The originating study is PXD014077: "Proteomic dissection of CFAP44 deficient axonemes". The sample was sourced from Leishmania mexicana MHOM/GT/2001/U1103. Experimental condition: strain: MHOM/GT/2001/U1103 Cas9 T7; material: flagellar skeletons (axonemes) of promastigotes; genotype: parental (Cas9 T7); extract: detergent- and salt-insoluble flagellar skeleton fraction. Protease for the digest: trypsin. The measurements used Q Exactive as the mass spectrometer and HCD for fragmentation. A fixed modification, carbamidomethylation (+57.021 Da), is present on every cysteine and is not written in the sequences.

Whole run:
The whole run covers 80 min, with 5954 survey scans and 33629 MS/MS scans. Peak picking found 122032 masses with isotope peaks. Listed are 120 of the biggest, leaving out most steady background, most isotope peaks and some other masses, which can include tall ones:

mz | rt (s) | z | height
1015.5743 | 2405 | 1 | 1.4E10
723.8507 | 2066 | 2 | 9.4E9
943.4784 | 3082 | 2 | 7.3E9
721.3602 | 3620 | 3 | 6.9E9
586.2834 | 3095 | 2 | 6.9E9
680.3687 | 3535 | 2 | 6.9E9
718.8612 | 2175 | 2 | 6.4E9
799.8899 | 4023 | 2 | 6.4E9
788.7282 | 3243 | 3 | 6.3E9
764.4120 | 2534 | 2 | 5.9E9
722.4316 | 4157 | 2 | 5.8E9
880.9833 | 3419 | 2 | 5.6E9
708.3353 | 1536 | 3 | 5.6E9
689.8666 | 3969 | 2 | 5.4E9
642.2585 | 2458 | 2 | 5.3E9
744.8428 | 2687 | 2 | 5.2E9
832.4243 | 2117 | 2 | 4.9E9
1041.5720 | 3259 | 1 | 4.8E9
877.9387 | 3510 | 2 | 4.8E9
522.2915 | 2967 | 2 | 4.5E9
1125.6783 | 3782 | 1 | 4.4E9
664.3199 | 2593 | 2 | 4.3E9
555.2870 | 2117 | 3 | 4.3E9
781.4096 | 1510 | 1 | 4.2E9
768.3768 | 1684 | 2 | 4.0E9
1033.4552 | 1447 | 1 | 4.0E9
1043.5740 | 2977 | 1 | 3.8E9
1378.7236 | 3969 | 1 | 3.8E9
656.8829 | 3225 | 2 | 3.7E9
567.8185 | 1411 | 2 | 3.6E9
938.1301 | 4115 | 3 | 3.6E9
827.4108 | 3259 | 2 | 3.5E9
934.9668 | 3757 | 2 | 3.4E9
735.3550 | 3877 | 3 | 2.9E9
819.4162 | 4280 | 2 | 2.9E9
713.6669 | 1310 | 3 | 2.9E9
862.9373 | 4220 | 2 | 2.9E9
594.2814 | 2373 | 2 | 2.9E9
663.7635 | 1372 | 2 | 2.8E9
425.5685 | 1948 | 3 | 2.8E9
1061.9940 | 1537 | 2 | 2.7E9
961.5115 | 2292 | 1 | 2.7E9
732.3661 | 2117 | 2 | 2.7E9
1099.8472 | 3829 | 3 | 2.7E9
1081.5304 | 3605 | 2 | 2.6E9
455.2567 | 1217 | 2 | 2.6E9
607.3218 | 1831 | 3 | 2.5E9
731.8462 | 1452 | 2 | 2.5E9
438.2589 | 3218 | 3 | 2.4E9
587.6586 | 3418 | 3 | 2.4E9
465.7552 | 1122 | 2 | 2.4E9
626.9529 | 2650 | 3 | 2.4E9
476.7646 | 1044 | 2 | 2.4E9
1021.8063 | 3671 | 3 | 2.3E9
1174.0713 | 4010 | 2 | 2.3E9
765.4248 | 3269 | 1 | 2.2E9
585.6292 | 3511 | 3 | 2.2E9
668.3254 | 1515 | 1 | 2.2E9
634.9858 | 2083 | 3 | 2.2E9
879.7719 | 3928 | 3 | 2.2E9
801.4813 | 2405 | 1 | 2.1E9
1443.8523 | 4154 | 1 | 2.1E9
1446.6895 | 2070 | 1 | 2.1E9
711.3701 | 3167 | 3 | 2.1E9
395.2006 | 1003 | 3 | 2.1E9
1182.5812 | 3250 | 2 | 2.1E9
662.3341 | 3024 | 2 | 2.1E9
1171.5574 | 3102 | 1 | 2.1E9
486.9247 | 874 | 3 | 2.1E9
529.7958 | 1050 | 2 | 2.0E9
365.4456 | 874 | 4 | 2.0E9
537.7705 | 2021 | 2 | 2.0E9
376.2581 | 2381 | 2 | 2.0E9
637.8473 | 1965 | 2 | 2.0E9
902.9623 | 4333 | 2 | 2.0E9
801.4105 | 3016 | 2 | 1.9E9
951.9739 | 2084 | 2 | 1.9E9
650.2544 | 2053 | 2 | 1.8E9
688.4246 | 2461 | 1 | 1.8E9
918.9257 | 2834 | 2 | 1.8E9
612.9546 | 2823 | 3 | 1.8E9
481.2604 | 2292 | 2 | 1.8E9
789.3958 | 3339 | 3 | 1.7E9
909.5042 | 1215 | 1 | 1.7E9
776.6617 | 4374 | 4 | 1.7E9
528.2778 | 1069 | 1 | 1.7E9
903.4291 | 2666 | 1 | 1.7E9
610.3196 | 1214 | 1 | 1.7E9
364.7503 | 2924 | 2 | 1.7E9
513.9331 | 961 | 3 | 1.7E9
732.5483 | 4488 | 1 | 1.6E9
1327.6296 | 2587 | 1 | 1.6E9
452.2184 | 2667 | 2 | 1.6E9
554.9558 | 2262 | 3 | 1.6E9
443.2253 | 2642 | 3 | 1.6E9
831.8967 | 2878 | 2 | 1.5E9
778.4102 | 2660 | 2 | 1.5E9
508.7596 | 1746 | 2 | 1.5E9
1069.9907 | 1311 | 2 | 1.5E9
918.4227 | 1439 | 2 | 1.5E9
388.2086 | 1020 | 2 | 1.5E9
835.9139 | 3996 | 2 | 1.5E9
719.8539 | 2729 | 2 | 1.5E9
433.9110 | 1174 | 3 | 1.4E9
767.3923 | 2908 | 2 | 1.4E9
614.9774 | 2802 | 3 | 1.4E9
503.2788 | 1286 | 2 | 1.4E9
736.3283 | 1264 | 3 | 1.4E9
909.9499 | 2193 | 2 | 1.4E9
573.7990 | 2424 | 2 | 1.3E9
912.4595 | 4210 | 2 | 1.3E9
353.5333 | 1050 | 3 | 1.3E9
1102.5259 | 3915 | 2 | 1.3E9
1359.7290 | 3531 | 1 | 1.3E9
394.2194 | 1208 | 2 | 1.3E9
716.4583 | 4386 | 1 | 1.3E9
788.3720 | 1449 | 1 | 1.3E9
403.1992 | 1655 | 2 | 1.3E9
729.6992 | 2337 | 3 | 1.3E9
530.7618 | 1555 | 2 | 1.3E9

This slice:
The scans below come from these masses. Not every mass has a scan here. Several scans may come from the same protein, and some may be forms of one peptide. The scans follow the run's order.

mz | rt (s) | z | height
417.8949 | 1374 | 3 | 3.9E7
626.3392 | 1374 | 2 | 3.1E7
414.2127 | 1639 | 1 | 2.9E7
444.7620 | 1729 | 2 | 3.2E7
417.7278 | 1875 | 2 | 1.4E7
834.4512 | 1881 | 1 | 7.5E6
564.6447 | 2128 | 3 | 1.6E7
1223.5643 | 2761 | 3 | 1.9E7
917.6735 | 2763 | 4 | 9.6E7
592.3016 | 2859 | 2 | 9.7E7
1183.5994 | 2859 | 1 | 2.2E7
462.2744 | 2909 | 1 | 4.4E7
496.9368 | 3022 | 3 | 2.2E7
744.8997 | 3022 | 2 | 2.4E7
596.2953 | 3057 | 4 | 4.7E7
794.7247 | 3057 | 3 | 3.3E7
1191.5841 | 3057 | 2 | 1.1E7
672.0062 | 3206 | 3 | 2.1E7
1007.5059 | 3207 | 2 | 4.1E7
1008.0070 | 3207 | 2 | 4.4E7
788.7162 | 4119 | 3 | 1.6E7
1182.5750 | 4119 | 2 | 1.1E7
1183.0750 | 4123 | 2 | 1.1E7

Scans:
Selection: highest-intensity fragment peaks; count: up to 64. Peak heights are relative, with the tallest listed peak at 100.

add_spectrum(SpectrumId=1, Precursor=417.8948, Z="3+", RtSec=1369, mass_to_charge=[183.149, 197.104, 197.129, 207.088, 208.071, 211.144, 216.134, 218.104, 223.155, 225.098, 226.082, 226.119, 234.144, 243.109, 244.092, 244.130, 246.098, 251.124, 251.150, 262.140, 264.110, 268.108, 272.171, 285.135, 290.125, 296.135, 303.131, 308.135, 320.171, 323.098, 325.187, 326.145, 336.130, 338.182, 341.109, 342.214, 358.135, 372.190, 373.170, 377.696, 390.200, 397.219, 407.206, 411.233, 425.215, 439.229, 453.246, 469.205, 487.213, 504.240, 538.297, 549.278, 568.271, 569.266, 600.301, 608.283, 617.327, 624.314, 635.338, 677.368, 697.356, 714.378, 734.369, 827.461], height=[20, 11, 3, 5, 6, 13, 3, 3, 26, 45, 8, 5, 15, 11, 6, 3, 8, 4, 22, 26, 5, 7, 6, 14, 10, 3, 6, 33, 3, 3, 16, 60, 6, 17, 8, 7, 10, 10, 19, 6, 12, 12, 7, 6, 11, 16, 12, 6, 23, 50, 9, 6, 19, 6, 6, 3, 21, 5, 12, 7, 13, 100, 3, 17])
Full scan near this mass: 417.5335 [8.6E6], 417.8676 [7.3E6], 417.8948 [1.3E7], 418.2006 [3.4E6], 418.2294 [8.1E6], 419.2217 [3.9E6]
Candidates, best first:
1) VTSHLPINQDK - 99%
Protein: Uncharacterized protein (LMXM_22_0300, E9AVL4)
Interpreted peaks: {"244.130": "y2-H2O", "262.140": "y2", "308.135": "int TSH-H2O", "320.171": "int SHL-H2O", "325.187": "int PIN", "326.145": "int TSH", "338.182": "int SHL", "358.135": "int NQD", "372.190": "y3-H2O", "373.170": "y3-NH3", "390.200": "y3", "397.219": "a4", "407.206": "b4-H2O", "425.215": "b4", "439.229": "int TSHL", "453.246": "int PINQ", "487.213": "y4-NH3", "504.240": "y4", "538.297": "b5", "568.271": "int PINQD", "600.301": "y5-NH3", "617.327": "y5", "697.356": "y6-NH3", "714.378": "y6", "827.461": "y7"}

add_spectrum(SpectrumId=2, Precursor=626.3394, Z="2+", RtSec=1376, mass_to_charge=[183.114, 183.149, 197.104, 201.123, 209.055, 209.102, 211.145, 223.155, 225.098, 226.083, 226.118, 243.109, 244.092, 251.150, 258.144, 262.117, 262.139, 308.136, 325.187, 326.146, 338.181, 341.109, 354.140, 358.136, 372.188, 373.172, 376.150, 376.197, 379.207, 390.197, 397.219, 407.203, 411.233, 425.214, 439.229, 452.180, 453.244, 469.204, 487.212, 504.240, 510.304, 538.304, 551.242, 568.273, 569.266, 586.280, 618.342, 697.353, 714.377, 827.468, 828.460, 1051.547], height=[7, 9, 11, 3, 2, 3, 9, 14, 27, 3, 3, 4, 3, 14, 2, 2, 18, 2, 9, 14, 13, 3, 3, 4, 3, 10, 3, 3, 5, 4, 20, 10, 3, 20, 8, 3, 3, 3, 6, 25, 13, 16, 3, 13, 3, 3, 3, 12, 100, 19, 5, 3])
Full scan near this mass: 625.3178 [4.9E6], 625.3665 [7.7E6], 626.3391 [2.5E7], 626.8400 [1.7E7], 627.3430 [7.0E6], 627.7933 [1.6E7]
Same neutral mass as scan 1, in a different charge state and at about the same time. Shared peaks include scan 1's b4, b5, y2, y3, y4, y6 and y7.
Candidates, best first:
1) VTSHLPINQDK - 99%
Protein: Uncharacterized protein (LMXM_22_0300, E9AVL4)
Interpreted peaks: {"183.114": "b2-H2O", "183.149": "int LP-CO", "197.104": "int SH-CO", "201.123": "b2", "211.145": "int LP", "223.155": "int HL-CO", "225.098": "int SH", "243.109": "int NQ", "244.092": "int QD", "251.150": "int HL", "262.139": "y2", "308.136": "int TSH-H2O", "325.187": "int PIN", "326.146": "int TSH", "338.181": "int SHL", "358.136": "int NQD", "372.188": "y3-H2O", "373.172": "y3-NH3", "390.197": "y3", "397.219": "a4", "407.203": "b4-H2O", "425.214": "b4", "439.229": "int TSHL", "453.244": "int PINQ", "487.212": "y4-NH3", "504.240": "y4", "510.304": "a5", "538.304": "b5", "568.273": "int PINQD", "697.353": "y6-NH3", "714.377": "y6", "827.468": "y7", "1051.547": "y9"}

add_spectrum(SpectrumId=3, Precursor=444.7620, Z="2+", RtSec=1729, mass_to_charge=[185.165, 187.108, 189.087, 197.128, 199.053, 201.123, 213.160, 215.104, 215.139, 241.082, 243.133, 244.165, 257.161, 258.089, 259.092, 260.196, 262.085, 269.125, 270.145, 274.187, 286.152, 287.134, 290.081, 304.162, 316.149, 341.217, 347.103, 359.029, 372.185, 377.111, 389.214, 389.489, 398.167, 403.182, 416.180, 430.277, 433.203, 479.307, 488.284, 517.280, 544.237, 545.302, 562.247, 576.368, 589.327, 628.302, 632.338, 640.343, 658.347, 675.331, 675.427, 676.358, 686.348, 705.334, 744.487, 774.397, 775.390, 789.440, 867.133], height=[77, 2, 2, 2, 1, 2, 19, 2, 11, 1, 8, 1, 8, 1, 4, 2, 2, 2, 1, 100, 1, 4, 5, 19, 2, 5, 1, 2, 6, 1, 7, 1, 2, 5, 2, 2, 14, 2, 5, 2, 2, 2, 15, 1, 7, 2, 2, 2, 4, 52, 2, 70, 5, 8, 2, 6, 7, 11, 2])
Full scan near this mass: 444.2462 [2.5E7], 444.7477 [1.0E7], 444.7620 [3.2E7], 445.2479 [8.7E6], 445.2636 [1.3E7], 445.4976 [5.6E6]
Candidates, best first:
1) VLSTVDVR - 99%
Protein: Uncharacterized protein (LMXM_22_0300, E9AVL4)
Interpreted peaks: {"185.165": "a2", "187.108": "int VD-CO", "189.087": "int ST", "201.123": "int LS", "213.160": "b2", "215.104": "int VD", "257.161": "y2-NH3", "274.187": "y2", "316.149": "int TVD", "372.185": "y3-NH3", "389.214": "y3", "403.182": "int STVD", "488.284": "y4", "589.327": "y5", "658.347": "y6-H2O", "676.358": "y6", "789.440": "y7"}
Apparently also in the isolation window: LVLEEER, charge 2, m/z 444.25; its peaks: y2 304.162, y3 433.203, y4 562.247, y5 675.331, y6 774.397

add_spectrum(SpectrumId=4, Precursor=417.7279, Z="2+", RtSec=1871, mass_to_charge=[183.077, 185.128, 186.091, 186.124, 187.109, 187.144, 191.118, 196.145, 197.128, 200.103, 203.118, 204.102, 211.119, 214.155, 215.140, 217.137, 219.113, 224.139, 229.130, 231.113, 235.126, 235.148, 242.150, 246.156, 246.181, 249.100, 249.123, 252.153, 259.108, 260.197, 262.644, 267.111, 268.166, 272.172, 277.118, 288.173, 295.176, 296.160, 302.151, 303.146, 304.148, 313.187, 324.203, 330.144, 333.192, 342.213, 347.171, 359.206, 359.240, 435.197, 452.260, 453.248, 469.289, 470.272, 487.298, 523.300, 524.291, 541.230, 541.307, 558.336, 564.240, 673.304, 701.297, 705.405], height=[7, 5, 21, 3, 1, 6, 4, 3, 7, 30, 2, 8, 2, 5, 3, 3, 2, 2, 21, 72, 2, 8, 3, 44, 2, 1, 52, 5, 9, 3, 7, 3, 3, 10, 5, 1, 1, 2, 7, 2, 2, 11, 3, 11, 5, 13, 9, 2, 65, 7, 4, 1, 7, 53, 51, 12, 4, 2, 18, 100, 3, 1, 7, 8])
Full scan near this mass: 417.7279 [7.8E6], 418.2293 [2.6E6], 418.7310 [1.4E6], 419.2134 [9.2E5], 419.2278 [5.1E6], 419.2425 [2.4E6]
Candidates, best first:
1) EFAQLAR - 99%
Protein: Uncharacterized protein (LMXM_22_0300, E9AVL4)
Interpreted peaks: {"185.128": "int LA", "191.118": "int FA-CO", "200.103": "int AQ", "214.155": "int QL-CO", "219.113": "int FA", "229.130": "y2-NH3", "242.150": "int QL", "246.156": "y2", "249.123": "a2", "259.108": "b2-H2O", "277.118": "b2", "313.187": "int AQL", "330.144": "b3-H2O", "342.213": "y3-NH3", "347.171": "int FAQ", "359.240": "y3", "469.289": "y4-H2O", "470.272": "y4-NH3", "487.298": "y4", "541.307": "y5-NH3", "558.336": "y5", "705.405": "y6"}

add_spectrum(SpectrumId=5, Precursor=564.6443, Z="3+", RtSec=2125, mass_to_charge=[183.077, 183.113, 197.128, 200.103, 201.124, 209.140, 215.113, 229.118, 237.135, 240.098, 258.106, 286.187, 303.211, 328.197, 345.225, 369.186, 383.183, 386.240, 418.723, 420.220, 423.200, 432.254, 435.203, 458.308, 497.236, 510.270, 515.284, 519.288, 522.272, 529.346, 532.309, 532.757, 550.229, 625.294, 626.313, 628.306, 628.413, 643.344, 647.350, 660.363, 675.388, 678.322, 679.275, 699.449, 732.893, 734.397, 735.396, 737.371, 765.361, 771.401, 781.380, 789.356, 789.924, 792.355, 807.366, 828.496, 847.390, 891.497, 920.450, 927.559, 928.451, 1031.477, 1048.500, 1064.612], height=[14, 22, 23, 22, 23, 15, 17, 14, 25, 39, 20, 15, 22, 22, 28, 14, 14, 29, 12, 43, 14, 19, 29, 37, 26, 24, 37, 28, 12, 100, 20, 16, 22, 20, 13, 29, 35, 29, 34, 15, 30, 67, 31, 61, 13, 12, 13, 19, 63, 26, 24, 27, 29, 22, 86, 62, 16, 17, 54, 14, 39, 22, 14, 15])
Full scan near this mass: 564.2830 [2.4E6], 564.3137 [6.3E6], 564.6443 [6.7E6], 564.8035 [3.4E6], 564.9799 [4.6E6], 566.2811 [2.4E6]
Candidates, best first:
1) LNDERHVEAVAIIGR - 99%
Protein: Uncharacterized protein (LMXM_22_0300, E9AVL4)
Interpreted peaks: {"215.113": "y2-NH3", "328.197": "y3-NH3", "345.225": "y3", "383.183": "b6++", "458.308": "y4", "497.236": "b8++", "529.346": "y5", "532.757": "b9++", "628.306": "b5", "628.413": "y6", "675.388": "y12++", "699.449": "y7", "732.893": "y13++", "737.371": "a6", "765.361": "b6", "789.924": "y14++", "828.496": "y8", "847.390": "b7-NH3", "927.559": "y9", "1064.612": "y10"}
Apparently also in the isolation window: KASVEQQLEDMERK, charge 3, m/z 564.28; its peaks: y2 303.211, b4 386.240, y3 432.254, b5 515.284, b6 643.344, y5 678.322, b7 771.401, y6 807.366, y7 920.450, y8 1048.500

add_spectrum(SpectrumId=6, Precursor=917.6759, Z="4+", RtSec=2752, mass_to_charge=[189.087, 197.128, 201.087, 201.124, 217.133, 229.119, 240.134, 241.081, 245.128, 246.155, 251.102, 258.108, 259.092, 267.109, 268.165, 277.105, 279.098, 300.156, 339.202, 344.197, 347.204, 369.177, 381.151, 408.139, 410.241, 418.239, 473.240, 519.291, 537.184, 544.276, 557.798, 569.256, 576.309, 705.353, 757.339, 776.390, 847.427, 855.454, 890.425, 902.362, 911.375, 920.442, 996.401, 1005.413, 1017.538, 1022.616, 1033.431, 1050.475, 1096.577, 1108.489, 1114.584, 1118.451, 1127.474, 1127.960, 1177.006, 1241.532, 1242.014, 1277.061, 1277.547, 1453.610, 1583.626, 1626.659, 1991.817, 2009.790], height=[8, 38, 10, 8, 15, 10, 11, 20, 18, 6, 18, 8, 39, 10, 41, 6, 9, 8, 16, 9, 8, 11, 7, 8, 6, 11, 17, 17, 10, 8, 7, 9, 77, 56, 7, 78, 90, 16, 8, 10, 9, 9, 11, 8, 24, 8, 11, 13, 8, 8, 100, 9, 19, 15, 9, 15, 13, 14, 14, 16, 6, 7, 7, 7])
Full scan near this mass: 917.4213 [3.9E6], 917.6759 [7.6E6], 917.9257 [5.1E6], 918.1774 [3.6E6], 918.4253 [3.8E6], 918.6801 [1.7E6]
Candidates, best first:
1) TSPAAEEAVHDGCEEHSTTPFVEAPVAAAEGTATAR as its M+1 isotope - 99%
Protein: Uncharacterized protein (LMXM_22_0300, E9AVL4)
Interpreted peaks: {"189.087": "b2", "197.128": "int PV", "201.087": "int AE", "201.124": "int VE-CO", "217.133": "int PF-CO", "229.119": "int VE", "240.134": "int PAA", "241.081": "int EE-H2O", "245.128": "int PF", "246.155": "y2", "258.108": "int AEG", "259.092": "int EE", "267.109": "int EH", "268.165": "int APV", "300.156": "int EAV", "339.202": "int APVA", "344.197": "int PFV", "347.204": "y3", "369.177": "int PAAE", "410.241": "int PVAAA", "418.239": "y4", "473.240": "int PFVE", "519.291": "y5", "544.276": "int PFVEA", "557.798": "y12++", "569.256": "int PAAEEA", "576.309": "y6", "705.353": "y7", "757.339": "b8", "776.390": "y8", "847.427": "y9", "996.401": "b19-H2O++", "1005.413": "b19++", "1017.538": "y11", "1096.577": "y12-H2O", "1108.489": "b11", "1114.584": "y12", "1118.451": "b21-H2O++", "1127.474": "b21++", "1177.006": "b22++", "1241.532": "b23++", "1277.061": "b24++", "1583.626": "b15", "1991.817": "b19-H2O", "2009.790": "b19"}

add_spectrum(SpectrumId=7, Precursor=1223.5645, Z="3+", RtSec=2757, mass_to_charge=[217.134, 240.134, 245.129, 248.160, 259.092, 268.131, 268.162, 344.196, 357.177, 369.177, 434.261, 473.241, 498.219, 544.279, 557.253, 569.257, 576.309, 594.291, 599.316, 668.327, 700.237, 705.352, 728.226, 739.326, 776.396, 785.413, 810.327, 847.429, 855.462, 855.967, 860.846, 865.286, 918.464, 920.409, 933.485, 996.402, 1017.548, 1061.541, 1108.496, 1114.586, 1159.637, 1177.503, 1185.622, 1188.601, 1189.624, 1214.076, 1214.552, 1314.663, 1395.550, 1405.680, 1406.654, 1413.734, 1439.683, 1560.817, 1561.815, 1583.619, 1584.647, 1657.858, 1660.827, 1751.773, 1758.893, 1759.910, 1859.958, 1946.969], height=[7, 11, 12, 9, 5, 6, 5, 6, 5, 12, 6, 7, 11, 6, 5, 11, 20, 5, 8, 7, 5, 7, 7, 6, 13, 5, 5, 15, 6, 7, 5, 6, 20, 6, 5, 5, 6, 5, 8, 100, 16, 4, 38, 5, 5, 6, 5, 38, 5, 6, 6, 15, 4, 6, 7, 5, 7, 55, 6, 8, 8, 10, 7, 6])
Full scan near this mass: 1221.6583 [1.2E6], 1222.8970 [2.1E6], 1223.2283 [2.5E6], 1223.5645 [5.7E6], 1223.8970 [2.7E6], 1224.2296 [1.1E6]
Candidates, best first:
1) TSPAAEEAVHDGCEEHSTTPFVEAPVAAAEGTATAR as its M+2 isotope - 99%
Protein: Uncharacterized protein (LMXM_22_0300, E9AVL4)
Interpreted peaks: {"217.134": "int PF-CO", "240.134": "int PAA", "245.129": "int PF", "259.092": "int EE", "268.131": "b3-H2O", "344.196": "int PFV", "357.177": "b4", "369.177": "int PAAE", "473.241": "int PFVE", "498.219": "int PAAEE", "544.279": "int PFVEA", "557.253": "b6", "569.257": "int PAAEEA", "576.309": "y6", "705.352": "y7", "739.326": "b8-H2O", "776.396": "y8", "847.429": "y9", "860.846": "b16++", "918.464": "y10", "996.402": "b19-H2O++", "1108.496": "b11", "1114.586": "y12", "1185.622": "y13", "1314.663": "y14", "1413.734": "y15", "1560.817": "y16", "1561.815": "y16 isotope", "1583.619": "b15", "1657.858": "y17", "1758.893": "y18", "1759.910": "y18 isotope", "1859.958": "y19", "1946.969": "y20"}

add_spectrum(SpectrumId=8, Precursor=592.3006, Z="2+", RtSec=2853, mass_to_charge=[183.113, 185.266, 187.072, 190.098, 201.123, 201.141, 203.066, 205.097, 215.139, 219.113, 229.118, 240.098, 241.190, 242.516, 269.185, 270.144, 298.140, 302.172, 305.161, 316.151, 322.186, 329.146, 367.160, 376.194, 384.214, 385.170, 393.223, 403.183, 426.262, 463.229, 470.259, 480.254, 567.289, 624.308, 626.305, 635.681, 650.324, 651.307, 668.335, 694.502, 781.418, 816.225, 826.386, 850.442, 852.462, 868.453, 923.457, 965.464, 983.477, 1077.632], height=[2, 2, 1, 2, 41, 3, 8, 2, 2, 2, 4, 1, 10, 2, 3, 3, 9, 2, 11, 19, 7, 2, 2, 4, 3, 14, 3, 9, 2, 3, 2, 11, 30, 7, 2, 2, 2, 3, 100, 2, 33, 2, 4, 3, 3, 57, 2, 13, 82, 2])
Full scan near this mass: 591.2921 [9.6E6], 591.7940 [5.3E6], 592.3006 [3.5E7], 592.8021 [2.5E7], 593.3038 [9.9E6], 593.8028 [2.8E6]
Candidates, best first:
1) SLDSLTSSAFR - 99%
Protein: Uncharacterized protein (LMXM_22_0300, E9AVL4)
Interpreted peaks: {"183.113": "b2-H2O", "201.123": "b2", "203.066": "int DS", "215.139": "int LT", "219.113": "int AF", "229.118": "int LD", "298.140": "b3-H2O", "302.172": "int SLT", "305.161": "y2-NH3", "316.151": "b3", "322.186": "y2", "376.194": "y3-NH3", "385.170": "b4-H2O", "393.223": "y3", "403.183": "b4", "463.229": "y4-NH3", "480.254": "y4", "567.289": "y5", "650.324": "y6-H2O", "651.307": "y6-NH3", "668.335": "y6", "781.418": "y7", "850.442": "y8-H2O", "868.453": "y8", "965.464": "y9-H2O", "983.477": "y9"}

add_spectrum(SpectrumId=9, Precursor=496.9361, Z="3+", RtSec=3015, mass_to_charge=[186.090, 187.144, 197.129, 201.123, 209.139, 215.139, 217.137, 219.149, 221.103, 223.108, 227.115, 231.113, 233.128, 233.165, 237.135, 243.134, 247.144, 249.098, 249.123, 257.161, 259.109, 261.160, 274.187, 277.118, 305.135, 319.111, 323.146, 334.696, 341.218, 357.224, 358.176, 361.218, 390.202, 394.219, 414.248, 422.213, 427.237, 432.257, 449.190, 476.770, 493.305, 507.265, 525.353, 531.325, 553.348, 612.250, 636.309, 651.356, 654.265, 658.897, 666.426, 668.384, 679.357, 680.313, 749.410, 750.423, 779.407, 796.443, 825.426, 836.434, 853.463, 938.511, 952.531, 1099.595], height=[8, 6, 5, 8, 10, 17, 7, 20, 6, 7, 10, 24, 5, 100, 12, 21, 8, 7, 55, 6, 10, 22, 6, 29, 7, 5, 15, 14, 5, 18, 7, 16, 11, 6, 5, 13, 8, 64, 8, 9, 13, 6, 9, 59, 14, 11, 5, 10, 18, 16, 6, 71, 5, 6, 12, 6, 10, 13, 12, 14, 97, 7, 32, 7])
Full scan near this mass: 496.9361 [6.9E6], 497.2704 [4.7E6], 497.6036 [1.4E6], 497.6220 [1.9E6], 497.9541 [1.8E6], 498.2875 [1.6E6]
Candidates, best first:
1) FLEFVGQHVASVR - 99%
Protein: Uncharacterized protein (LMXM_22_0300, E9AVL4)
Interpreted peaks: {"209.139": "int HV-CO", "215.139": "int LE-CO", "219.149": "int FV-CO", "233.165": "a2", "237.135": "int HV", "243.134": "int LE", "247.144": "int FV", "249.123": "int EF-CO", "257.161": "y2-NH3", "259.109": "int EF-H2O", "261.160": "b2", "274.187": "y2", "277.118": "int EF", "323.146": "int GQH", "334.696": "y6++", "361.218": "y3", "390.202": "b3", "414.248": "y4-H2O", "422.213": "int VGQH", "427.237": "y8++", "432.257": "y4", "476.770": "y9++", "531.325": "y5", "651.356": "y6-NH3", "668.384": "y6", "796.443": "y7", "836.434": "y8-NH3", "853.463": "y8", "952.531": "y9", "1099.595": "y10"}

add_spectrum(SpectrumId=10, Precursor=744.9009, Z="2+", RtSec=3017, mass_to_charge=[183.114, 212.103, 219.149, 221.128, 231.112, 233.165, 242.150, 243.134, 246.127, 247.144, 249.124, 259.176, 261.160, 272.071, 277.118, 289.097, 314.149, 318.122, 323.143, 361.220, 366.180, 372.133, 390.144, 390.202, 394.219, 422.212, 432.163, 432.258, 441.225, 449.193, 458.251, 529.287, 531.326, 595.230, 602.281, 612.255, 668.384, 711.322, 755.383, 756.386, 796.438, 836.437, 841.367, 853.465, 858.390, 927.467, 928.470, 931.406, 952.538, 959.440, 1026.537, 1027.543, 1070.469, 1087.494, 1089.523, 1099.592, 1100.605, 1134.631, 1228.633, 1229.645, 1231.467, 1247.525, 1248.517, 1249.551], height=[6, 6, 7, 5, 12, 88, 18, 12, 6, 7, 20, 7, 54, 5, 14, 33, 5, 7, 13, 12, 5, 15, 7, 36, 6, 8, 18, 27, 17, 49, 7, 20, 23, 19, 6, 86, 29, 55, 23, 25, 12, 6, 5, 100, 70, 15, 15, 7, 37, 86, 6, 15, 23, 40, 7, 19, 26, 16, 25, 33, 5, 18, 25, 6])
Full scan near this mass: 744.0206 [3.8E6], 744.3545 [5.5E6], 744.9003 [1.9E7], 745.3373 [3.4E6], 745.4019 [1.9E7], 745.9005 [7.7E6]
The same neutral mass as scan 9, in a different charge state and at about the same time. Shared peaks include that scan's y3, y4, y5, y6, y7, y8, y9 and y10.
Candidates, best first:
1) FLEFVGQHVASVR - 99%
Protein: Uncharacterized protein (LMXM_22_0300, E9AVL4)
Interpreted peaks: {"233.165": "a2", "261.160": "b2", "361.220": "y3", "390.202": "b3", "422.212": "int VGQH", "432.258": "y4", "531.326": "y5", "668.384": "y6", "796.438": "y7", "836.437": "y8-NH3", "853.465": "y8", "952.538": "y9", "1099.592": "y10", "1100.605": "y10 isotope", "1228.633": "y11", "1229.645": "y11 isotope"}
Apparently also in the isolation window: CRDGLTNNCIVTAPEAPWR, charge 3, m/z 744.02; its peaks: b3 432.163, y3 458.251, y4 529.287, y6 755.383, y8 927.467, b8 931.406, y9 1026.537

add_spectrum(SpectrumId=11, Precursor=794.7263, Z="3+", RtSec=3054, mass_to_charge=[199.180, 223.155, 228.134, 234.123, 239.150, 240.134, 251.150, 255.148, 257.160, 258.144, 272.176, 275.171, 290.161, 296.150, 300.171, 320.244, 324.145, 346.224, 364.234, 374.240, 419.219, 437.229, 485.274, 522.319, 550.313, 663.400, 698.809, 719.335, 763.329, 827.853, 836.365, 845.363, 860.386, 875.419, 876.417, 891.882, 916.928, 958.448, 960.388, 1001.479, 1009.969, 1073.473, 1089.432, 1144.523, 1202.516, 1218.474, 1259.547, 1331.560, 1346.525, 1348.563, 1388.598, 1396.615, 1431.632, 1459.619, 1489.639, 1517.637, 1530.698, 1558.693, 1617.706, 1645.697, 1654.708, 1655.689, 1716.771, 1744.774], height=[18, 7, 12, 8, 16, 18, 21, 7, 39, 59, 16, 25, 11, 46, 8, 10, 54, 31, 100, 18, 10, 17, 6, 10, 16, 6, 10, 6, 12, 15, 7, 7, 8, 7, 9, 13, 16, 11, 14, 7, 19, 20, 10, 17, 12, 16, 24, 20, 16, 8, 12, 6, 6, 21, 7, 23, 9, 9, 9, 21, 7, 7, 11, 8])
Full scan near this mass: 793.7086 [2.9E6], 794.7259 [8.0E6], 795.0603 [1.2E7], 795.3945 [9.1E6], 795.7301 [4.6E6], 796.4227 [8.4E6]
Candidates, best first:
1) LLHWLSLDREEDDEEQVQK - 90%
Protein: Uncharacterized protein (LMXM_22_0300, E9AVL4)
Interpreted peaks: {"199.180": "a2", "257.160": "y2-H2O", "258.144": "y2-NH3", "275.171": "y2", "346.224": "b3-H2O", "364.234": "b3", "374.240": "y3", "437.229": "int LHW", "485.274": "y4-NH3", "522.319": "a4", "550.313": "b4", "663.400": "b5", "719.335": "y17+++", "860.386": "y14++", "876.417": "b14++", "916.928": "y15++", "1009.969": "y16++"}

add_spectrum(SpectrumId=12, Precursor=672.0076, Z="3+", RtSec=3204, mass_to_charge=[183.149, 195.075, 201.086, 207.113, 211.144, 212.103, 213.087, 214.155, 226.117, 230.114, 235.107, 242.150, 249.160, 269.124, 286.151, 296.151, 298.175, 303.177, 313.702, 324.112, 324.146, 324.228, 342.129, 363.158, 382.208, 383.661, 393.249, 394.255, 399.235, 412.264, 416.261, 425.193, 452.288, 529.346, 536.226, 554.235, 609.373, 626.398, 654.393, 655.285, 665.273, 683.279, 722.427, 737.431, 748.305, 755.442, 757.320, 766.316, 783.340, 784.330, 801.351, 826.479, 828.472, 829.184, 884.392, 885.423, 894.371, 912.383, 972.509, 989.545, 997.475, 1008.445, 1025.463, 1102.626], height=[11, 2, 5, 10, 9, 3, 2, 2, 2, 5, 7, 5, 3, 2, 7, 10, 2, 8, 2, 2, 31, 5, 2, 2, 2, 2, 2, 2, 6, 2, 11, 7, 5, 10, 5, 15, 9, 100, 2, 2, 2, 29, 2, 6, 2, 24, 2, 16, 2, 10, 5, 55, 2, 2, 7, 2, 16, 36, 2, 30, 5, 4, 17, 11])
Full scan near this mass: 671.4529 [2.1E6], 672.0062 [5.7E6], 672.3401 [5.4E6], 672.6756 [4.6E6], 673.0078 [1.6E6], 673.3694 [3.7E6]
Candidates, best first:
1) HWTEETQLYAEPLLQR - 99%
Protein: Uncharacterized protein (LMXM_22_0300, E9AVL4)
Interpreted peaks: {"183.149": "int PL-CO", "201.086": "int AE", "207.113": "int YA-CO", "211.144": "int PL", "212.103": "int TQ-H2O", "214.155": "int QL-CO", "230.114": "int TQ", "235.107": "int YA", "242.150": "int QL", "286.151": "y2-NH3", "296.151": "a2", "303.177": "y2", "313.702": "y5++", "324.146": "b2", "324.228": "int PLL", "383.661": "b6-H2O++", "399.235": "y3-NH3", "416.261": "y3", "425.193": "b3", "452.288": "int PLLQ", "529.346": "y4", "536.226": "b4-H2O", "554.235": "b4", "609.373": "y5-NH3", "626.398": "y5", "655.285": "a5", "665.273": "b5-H2O", "683.279": "b5", "737.431": "y6-H2O", "755.442": "y6", "766.316": "b6-H2O", "784.330": "b6", "826.479": "y7", "884.392": "a7", "894.371": "b7-H2O", "912.383": "b7", "972.509": "y8-NH3", "989.545": "y8", "997.475": "a8", "1008.445": "b8-NH3", "1025.463": "b8", "1102.626": "y9"}

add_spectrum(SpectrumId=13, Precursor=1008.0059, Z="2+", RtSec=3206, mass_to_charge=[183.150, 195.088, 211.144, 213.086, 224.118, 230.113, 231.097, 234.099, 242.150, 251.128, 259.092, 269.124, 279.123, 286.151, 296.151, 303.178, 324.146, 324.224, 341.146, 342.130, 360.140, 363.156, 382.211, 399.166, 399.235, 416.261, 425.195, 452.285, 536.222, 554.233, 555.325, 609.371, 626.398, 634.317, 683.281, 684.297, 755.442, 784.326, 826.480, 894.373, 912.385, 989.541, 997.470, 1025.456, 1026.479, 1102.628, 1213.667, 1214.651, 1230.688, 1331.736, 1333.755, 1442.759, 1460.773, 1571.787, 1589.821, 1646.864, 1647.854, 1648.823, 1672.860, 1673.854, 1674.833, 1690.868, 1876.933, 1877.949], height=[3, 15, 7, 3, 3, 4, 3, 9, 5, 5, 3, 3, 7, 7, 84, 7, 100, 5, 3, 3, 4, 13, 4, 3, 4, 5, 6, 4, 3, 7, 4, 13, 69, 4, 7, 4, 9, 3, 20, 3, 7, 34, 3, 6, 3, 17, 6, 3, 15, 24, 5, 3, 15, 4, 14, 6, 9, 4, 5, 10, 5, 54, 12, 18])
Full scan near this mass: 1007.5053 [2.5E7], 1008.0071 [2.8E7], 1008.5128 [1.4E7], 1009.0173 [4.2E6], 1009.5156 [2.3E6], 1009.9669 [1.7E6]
Candidates, best first:
1) HWTEETQLYAEPLLQR as its M+1 isotope - 99%
Protein: Uncharacterized protein (LMXM_22_0300, E9AVL4)
Interpreted peaks: {"183.150": "int PL-CO", "211.144": "int PL", "213.086": "int TE-H2O", "230.113": "int TQ", "231.097": "int TE", "242.150": "int QL", "259.092": "int EE", "286.151": "y2-NH3", "296.151": "a2", "303.178": "y2", "324.146": "b2", "342.130": "int TEE-H2O", "360.140": "int TEE", "399.235": "y3-NH3", "416.261": "y3", "425.195": "b3", "452.285": "int PLLQ", "536.222": "b4-H2O", "554.233": "b4", "609.371": "y5-NH3", "626.398": "y5", "683.281": "b5", "755.442": "y6", "784.326": "b6", "826.480": "y7", "894.373": "b7-H2O", "912.385": "b7", "989.541": "y8", "1102.628": "y9", "1213.667": "y10-NH3", "1230.688": "y10", "1331.736": "y11", "1442.759": "y12-H2O", "1460.773": "y12", "1589.821": "y13", "1672.860": "y14-H2O", "1673.854": "y14-NH3", "1690.868": "y14", "1876.933": "y15", "1877.949": "y15 isotope"}

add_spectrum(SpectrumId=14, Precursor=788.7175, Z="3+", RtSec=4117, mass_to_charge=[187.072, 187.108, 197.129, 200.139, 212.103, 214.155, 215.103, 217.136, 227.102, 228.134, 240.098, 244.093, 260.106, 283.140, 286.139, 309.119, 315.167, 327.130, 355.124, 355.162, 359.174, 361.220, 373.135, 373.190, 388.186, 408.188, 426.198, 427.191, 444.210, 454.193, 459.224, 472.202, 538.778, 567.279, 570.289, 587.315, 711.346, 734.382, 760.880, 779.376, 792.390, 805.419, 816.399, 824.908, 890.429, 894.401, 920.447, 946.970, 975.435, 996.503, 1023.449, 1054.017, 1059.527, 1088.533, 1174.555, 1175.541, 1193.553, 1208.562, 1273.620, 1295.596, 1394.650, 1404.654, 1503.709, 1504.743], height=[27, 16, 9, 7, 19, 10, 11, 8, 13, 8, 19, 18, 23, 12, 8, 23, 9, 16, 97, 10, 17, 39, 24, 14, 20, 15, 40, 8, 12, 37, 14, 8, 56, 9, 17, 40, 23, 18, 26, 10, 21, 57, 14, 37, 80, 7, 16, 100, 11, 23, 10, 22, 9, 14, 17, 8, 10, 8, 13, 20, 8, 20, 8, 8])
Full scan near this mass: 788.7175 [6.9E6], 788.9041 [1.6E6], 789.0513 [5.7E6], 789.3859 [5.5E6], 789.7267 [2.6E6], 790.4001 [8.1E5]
Candidates, best first:
1) EGADVLMQVMVDRDAFPESVR - 99%
Protein: Uncharacterized protein (LMXM_22_0300, E9AVL4)
Interpreted peaks: {"187.072": "b2", "187.108": "int SV", "200.139": "int QV-CO", "215.103": "int DV", "227.102": "int PE", "228.134": "int QV", "240.098": "b3-H2O", "244.093": "int GAD", "260.106": "int MQ", "286.139": "int ADV", "355.124": "b4-H2O", "359.174": "int MQV", "361.220": "y3", "373.135": "b4", "373.190": "int LMQ", "444.210": "a5", "454.193": "b5-H2O", "459.224": "int DVLM", "472.202": "b5", "538.778": "y9++", "567.279": "b6-H2O", "570.289": "y5-NH3", "587.315": "y5", "711.346": "y12++", "734.382": "y6", "760.880": "y13++", "805.419": "y7", "816.399": "y14-NH3++", "824.908": "y14++", "890.429": "y15++", "920.447": "y8", "946.970": "y16++", "996.503": "y17++", "1054.017": "y18++", "1059.527": "y9-NH3", "1174.555": "y10-NH3", "1273.620": "y11-NH3", "1404.654": "y12-NH3"}

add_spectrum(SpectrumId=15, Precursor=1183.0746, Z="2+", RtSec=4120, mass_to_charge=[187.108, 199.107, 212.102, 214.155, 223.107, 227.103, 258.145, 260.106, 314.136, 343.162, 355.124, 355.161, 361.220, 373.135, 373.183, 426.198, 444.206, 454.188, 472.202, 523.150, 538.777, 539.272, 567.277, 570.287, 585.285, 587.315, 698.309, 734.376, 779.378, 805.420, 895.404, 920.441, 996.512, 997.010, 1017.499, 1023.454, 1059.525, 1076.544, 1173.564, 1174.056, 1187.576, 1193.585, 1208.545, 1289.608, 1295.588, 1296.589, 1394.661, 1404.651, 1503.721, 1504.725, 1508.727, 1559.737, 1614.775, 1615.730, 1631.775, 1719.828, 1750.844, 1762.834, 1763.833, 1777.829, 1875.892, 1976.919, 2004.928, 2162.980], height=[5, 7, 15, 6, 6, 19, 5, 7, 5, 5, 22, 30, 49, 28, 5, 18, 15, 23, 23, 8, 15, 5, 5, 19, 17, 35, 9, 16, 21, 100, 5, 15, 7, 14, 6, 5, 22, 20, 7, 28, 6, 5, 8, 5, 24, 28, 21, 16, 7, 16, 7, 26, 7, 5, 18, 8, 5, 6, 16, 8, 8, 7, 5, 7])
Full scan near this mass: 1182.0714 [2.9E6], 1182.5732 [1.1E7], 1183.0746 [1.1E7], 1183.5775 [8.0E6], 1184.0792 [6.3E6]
Candidates, best first:
1) EGADVLMQVMVDRDAFPESVR as its M+1 isotope - 99%
Protein: Uncharacterized protein (LMXM_22_0300, E9AVL4)
Interpreted peaks: {"187.108": "int SV", "199.107": "int PE-CO", "227.103": "int PE", "260.106": "int MQ", "314.136": "int PES", "343.162": "int GADV", "355.124": "b4-H2O", "361.220": "y3", "373.135": "b4", "444.206": "a5", "454.188": "b5-H2O", "472.202": "b5", "567.277": "b6-H2O", "570.287": "y5-NH3", "585.285": "b6", "587.315": "y5", "698.309": "b7-H2O", "734.376": "y6", "805.420": "y7", "920.441": "y8", "996.512": "y17++", "997.010": "y17++ isotope", "1059.525": "y9-NH3", "1076.544": "y9", "1173.564": "b11", "1174.056": "parent-NH3++", "1404.651": "y12-NH3", "1503.721": "y13-NH3", "1504.725": "y13-NH3 isotope", "1559.737": "b14", "1631.775": "y14-NH3", "1762.834": "y15-NH3", "1763.833": "y15-NH3 isotope", "1777.829": "b16", "1875.892": "y16-NH3"}

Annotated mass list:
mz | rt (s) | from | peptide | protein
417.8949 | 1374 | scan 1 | VTSHLPINQDK | Uncharacterized protein (E9AVL4)
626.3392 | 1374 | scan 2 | VTSHLPINQDK | Uncharacterized protein (E9AVL4)
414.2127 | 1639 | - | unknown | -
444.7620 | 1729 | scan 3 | VLSTVDVR | Uncharacterized protein (E9AVL4)
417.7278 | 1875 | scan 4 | EFAQLAR | Uncharacterized protein (E9AVL4)
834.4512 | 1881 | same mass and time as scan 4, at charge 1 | EFAQLAR | Uncharacterized protein (E9AVL4)
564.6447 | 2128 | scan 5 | LNDERHVEAVAIIGR | Uncharacterized protein (E9AVL4)
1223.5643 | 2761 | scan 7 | TSPAAEEAVHDGCEEHSTTPFVEAPVAAAEGTATAR as its M+2 isotope | Uncharacterized protein (E9AVL4)
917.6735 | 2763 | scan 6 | TSPAAEEAVHDGCEEHSTTPFVEAPVAAAEGTATAR as its M+1 isotope | Uncharacterized protein (E9AVL4)
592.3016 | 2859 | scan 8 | SLDSLTSSAFR | Uncharacterized protein (E9AVL4)
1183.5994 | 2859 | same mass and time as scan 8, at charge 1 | SLDSLTSSAFR | Uncharacterized protein (E9AVL4)
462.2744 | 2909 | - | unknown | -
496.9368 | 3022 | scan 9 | FLEFVGQHVASVR | Uncharacterized protein (E9AVL4)
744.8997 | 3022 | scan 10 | FLEFVGQHVASVR | Uncharacterized protein (E9AVL4)
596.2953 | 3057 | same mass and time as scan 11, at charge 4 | LLHWLSLDREEDDEEQVQK | Uncharacterized protein (E9AVL4)
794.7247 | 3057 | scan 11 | LLHWLSLDREEDDEEQVQK | Uncharacterized protein (E9AVL4)
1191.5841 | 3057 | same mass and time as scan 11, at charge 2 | LLHWLSLDREEDDEEQVQK | Uncharacterized protein (E9AVL4)
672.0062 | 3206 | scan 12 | HWTEETQLYAEPLLQR | Uncharacterized protein (E9AVL4)
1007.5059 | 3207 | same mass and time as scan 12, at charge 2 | HWTEETQLYAEPLLQR | Uncharacterized protein (E9AVL4)
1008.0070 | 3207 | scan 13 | HWTEETQLYAEPLLQR as its M+1 isotope | Uncharacterized protein (E9AVL4)
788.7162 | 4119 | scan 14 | EGADVLMQVMVDRDAFPESVR | Uncharacterized protein (E9AVL4)
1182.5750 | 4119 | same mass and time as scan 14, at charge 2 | EGADVLMQVMVDRDAFPESVR | Uncharacterized protein (E9AVL4)
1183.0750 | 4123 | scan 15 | EGADVLMQVMVDRDAFPESVR as its M+1 isotope | Uncharacterized protein (E9AVL4)

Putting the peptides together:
- Scans 1, 2, 3, 4, 5, 6, 7, 8, 9, 10, 11, 12, 13, 14 and 15: 10 peptides of Uncharacterized protein (LMXM_22_0300, E9AVL4). These scans cover residues 11-46, 105-117, 169-189, 195-205, 211-229, 250-291 and 306-320 of its 562 residues.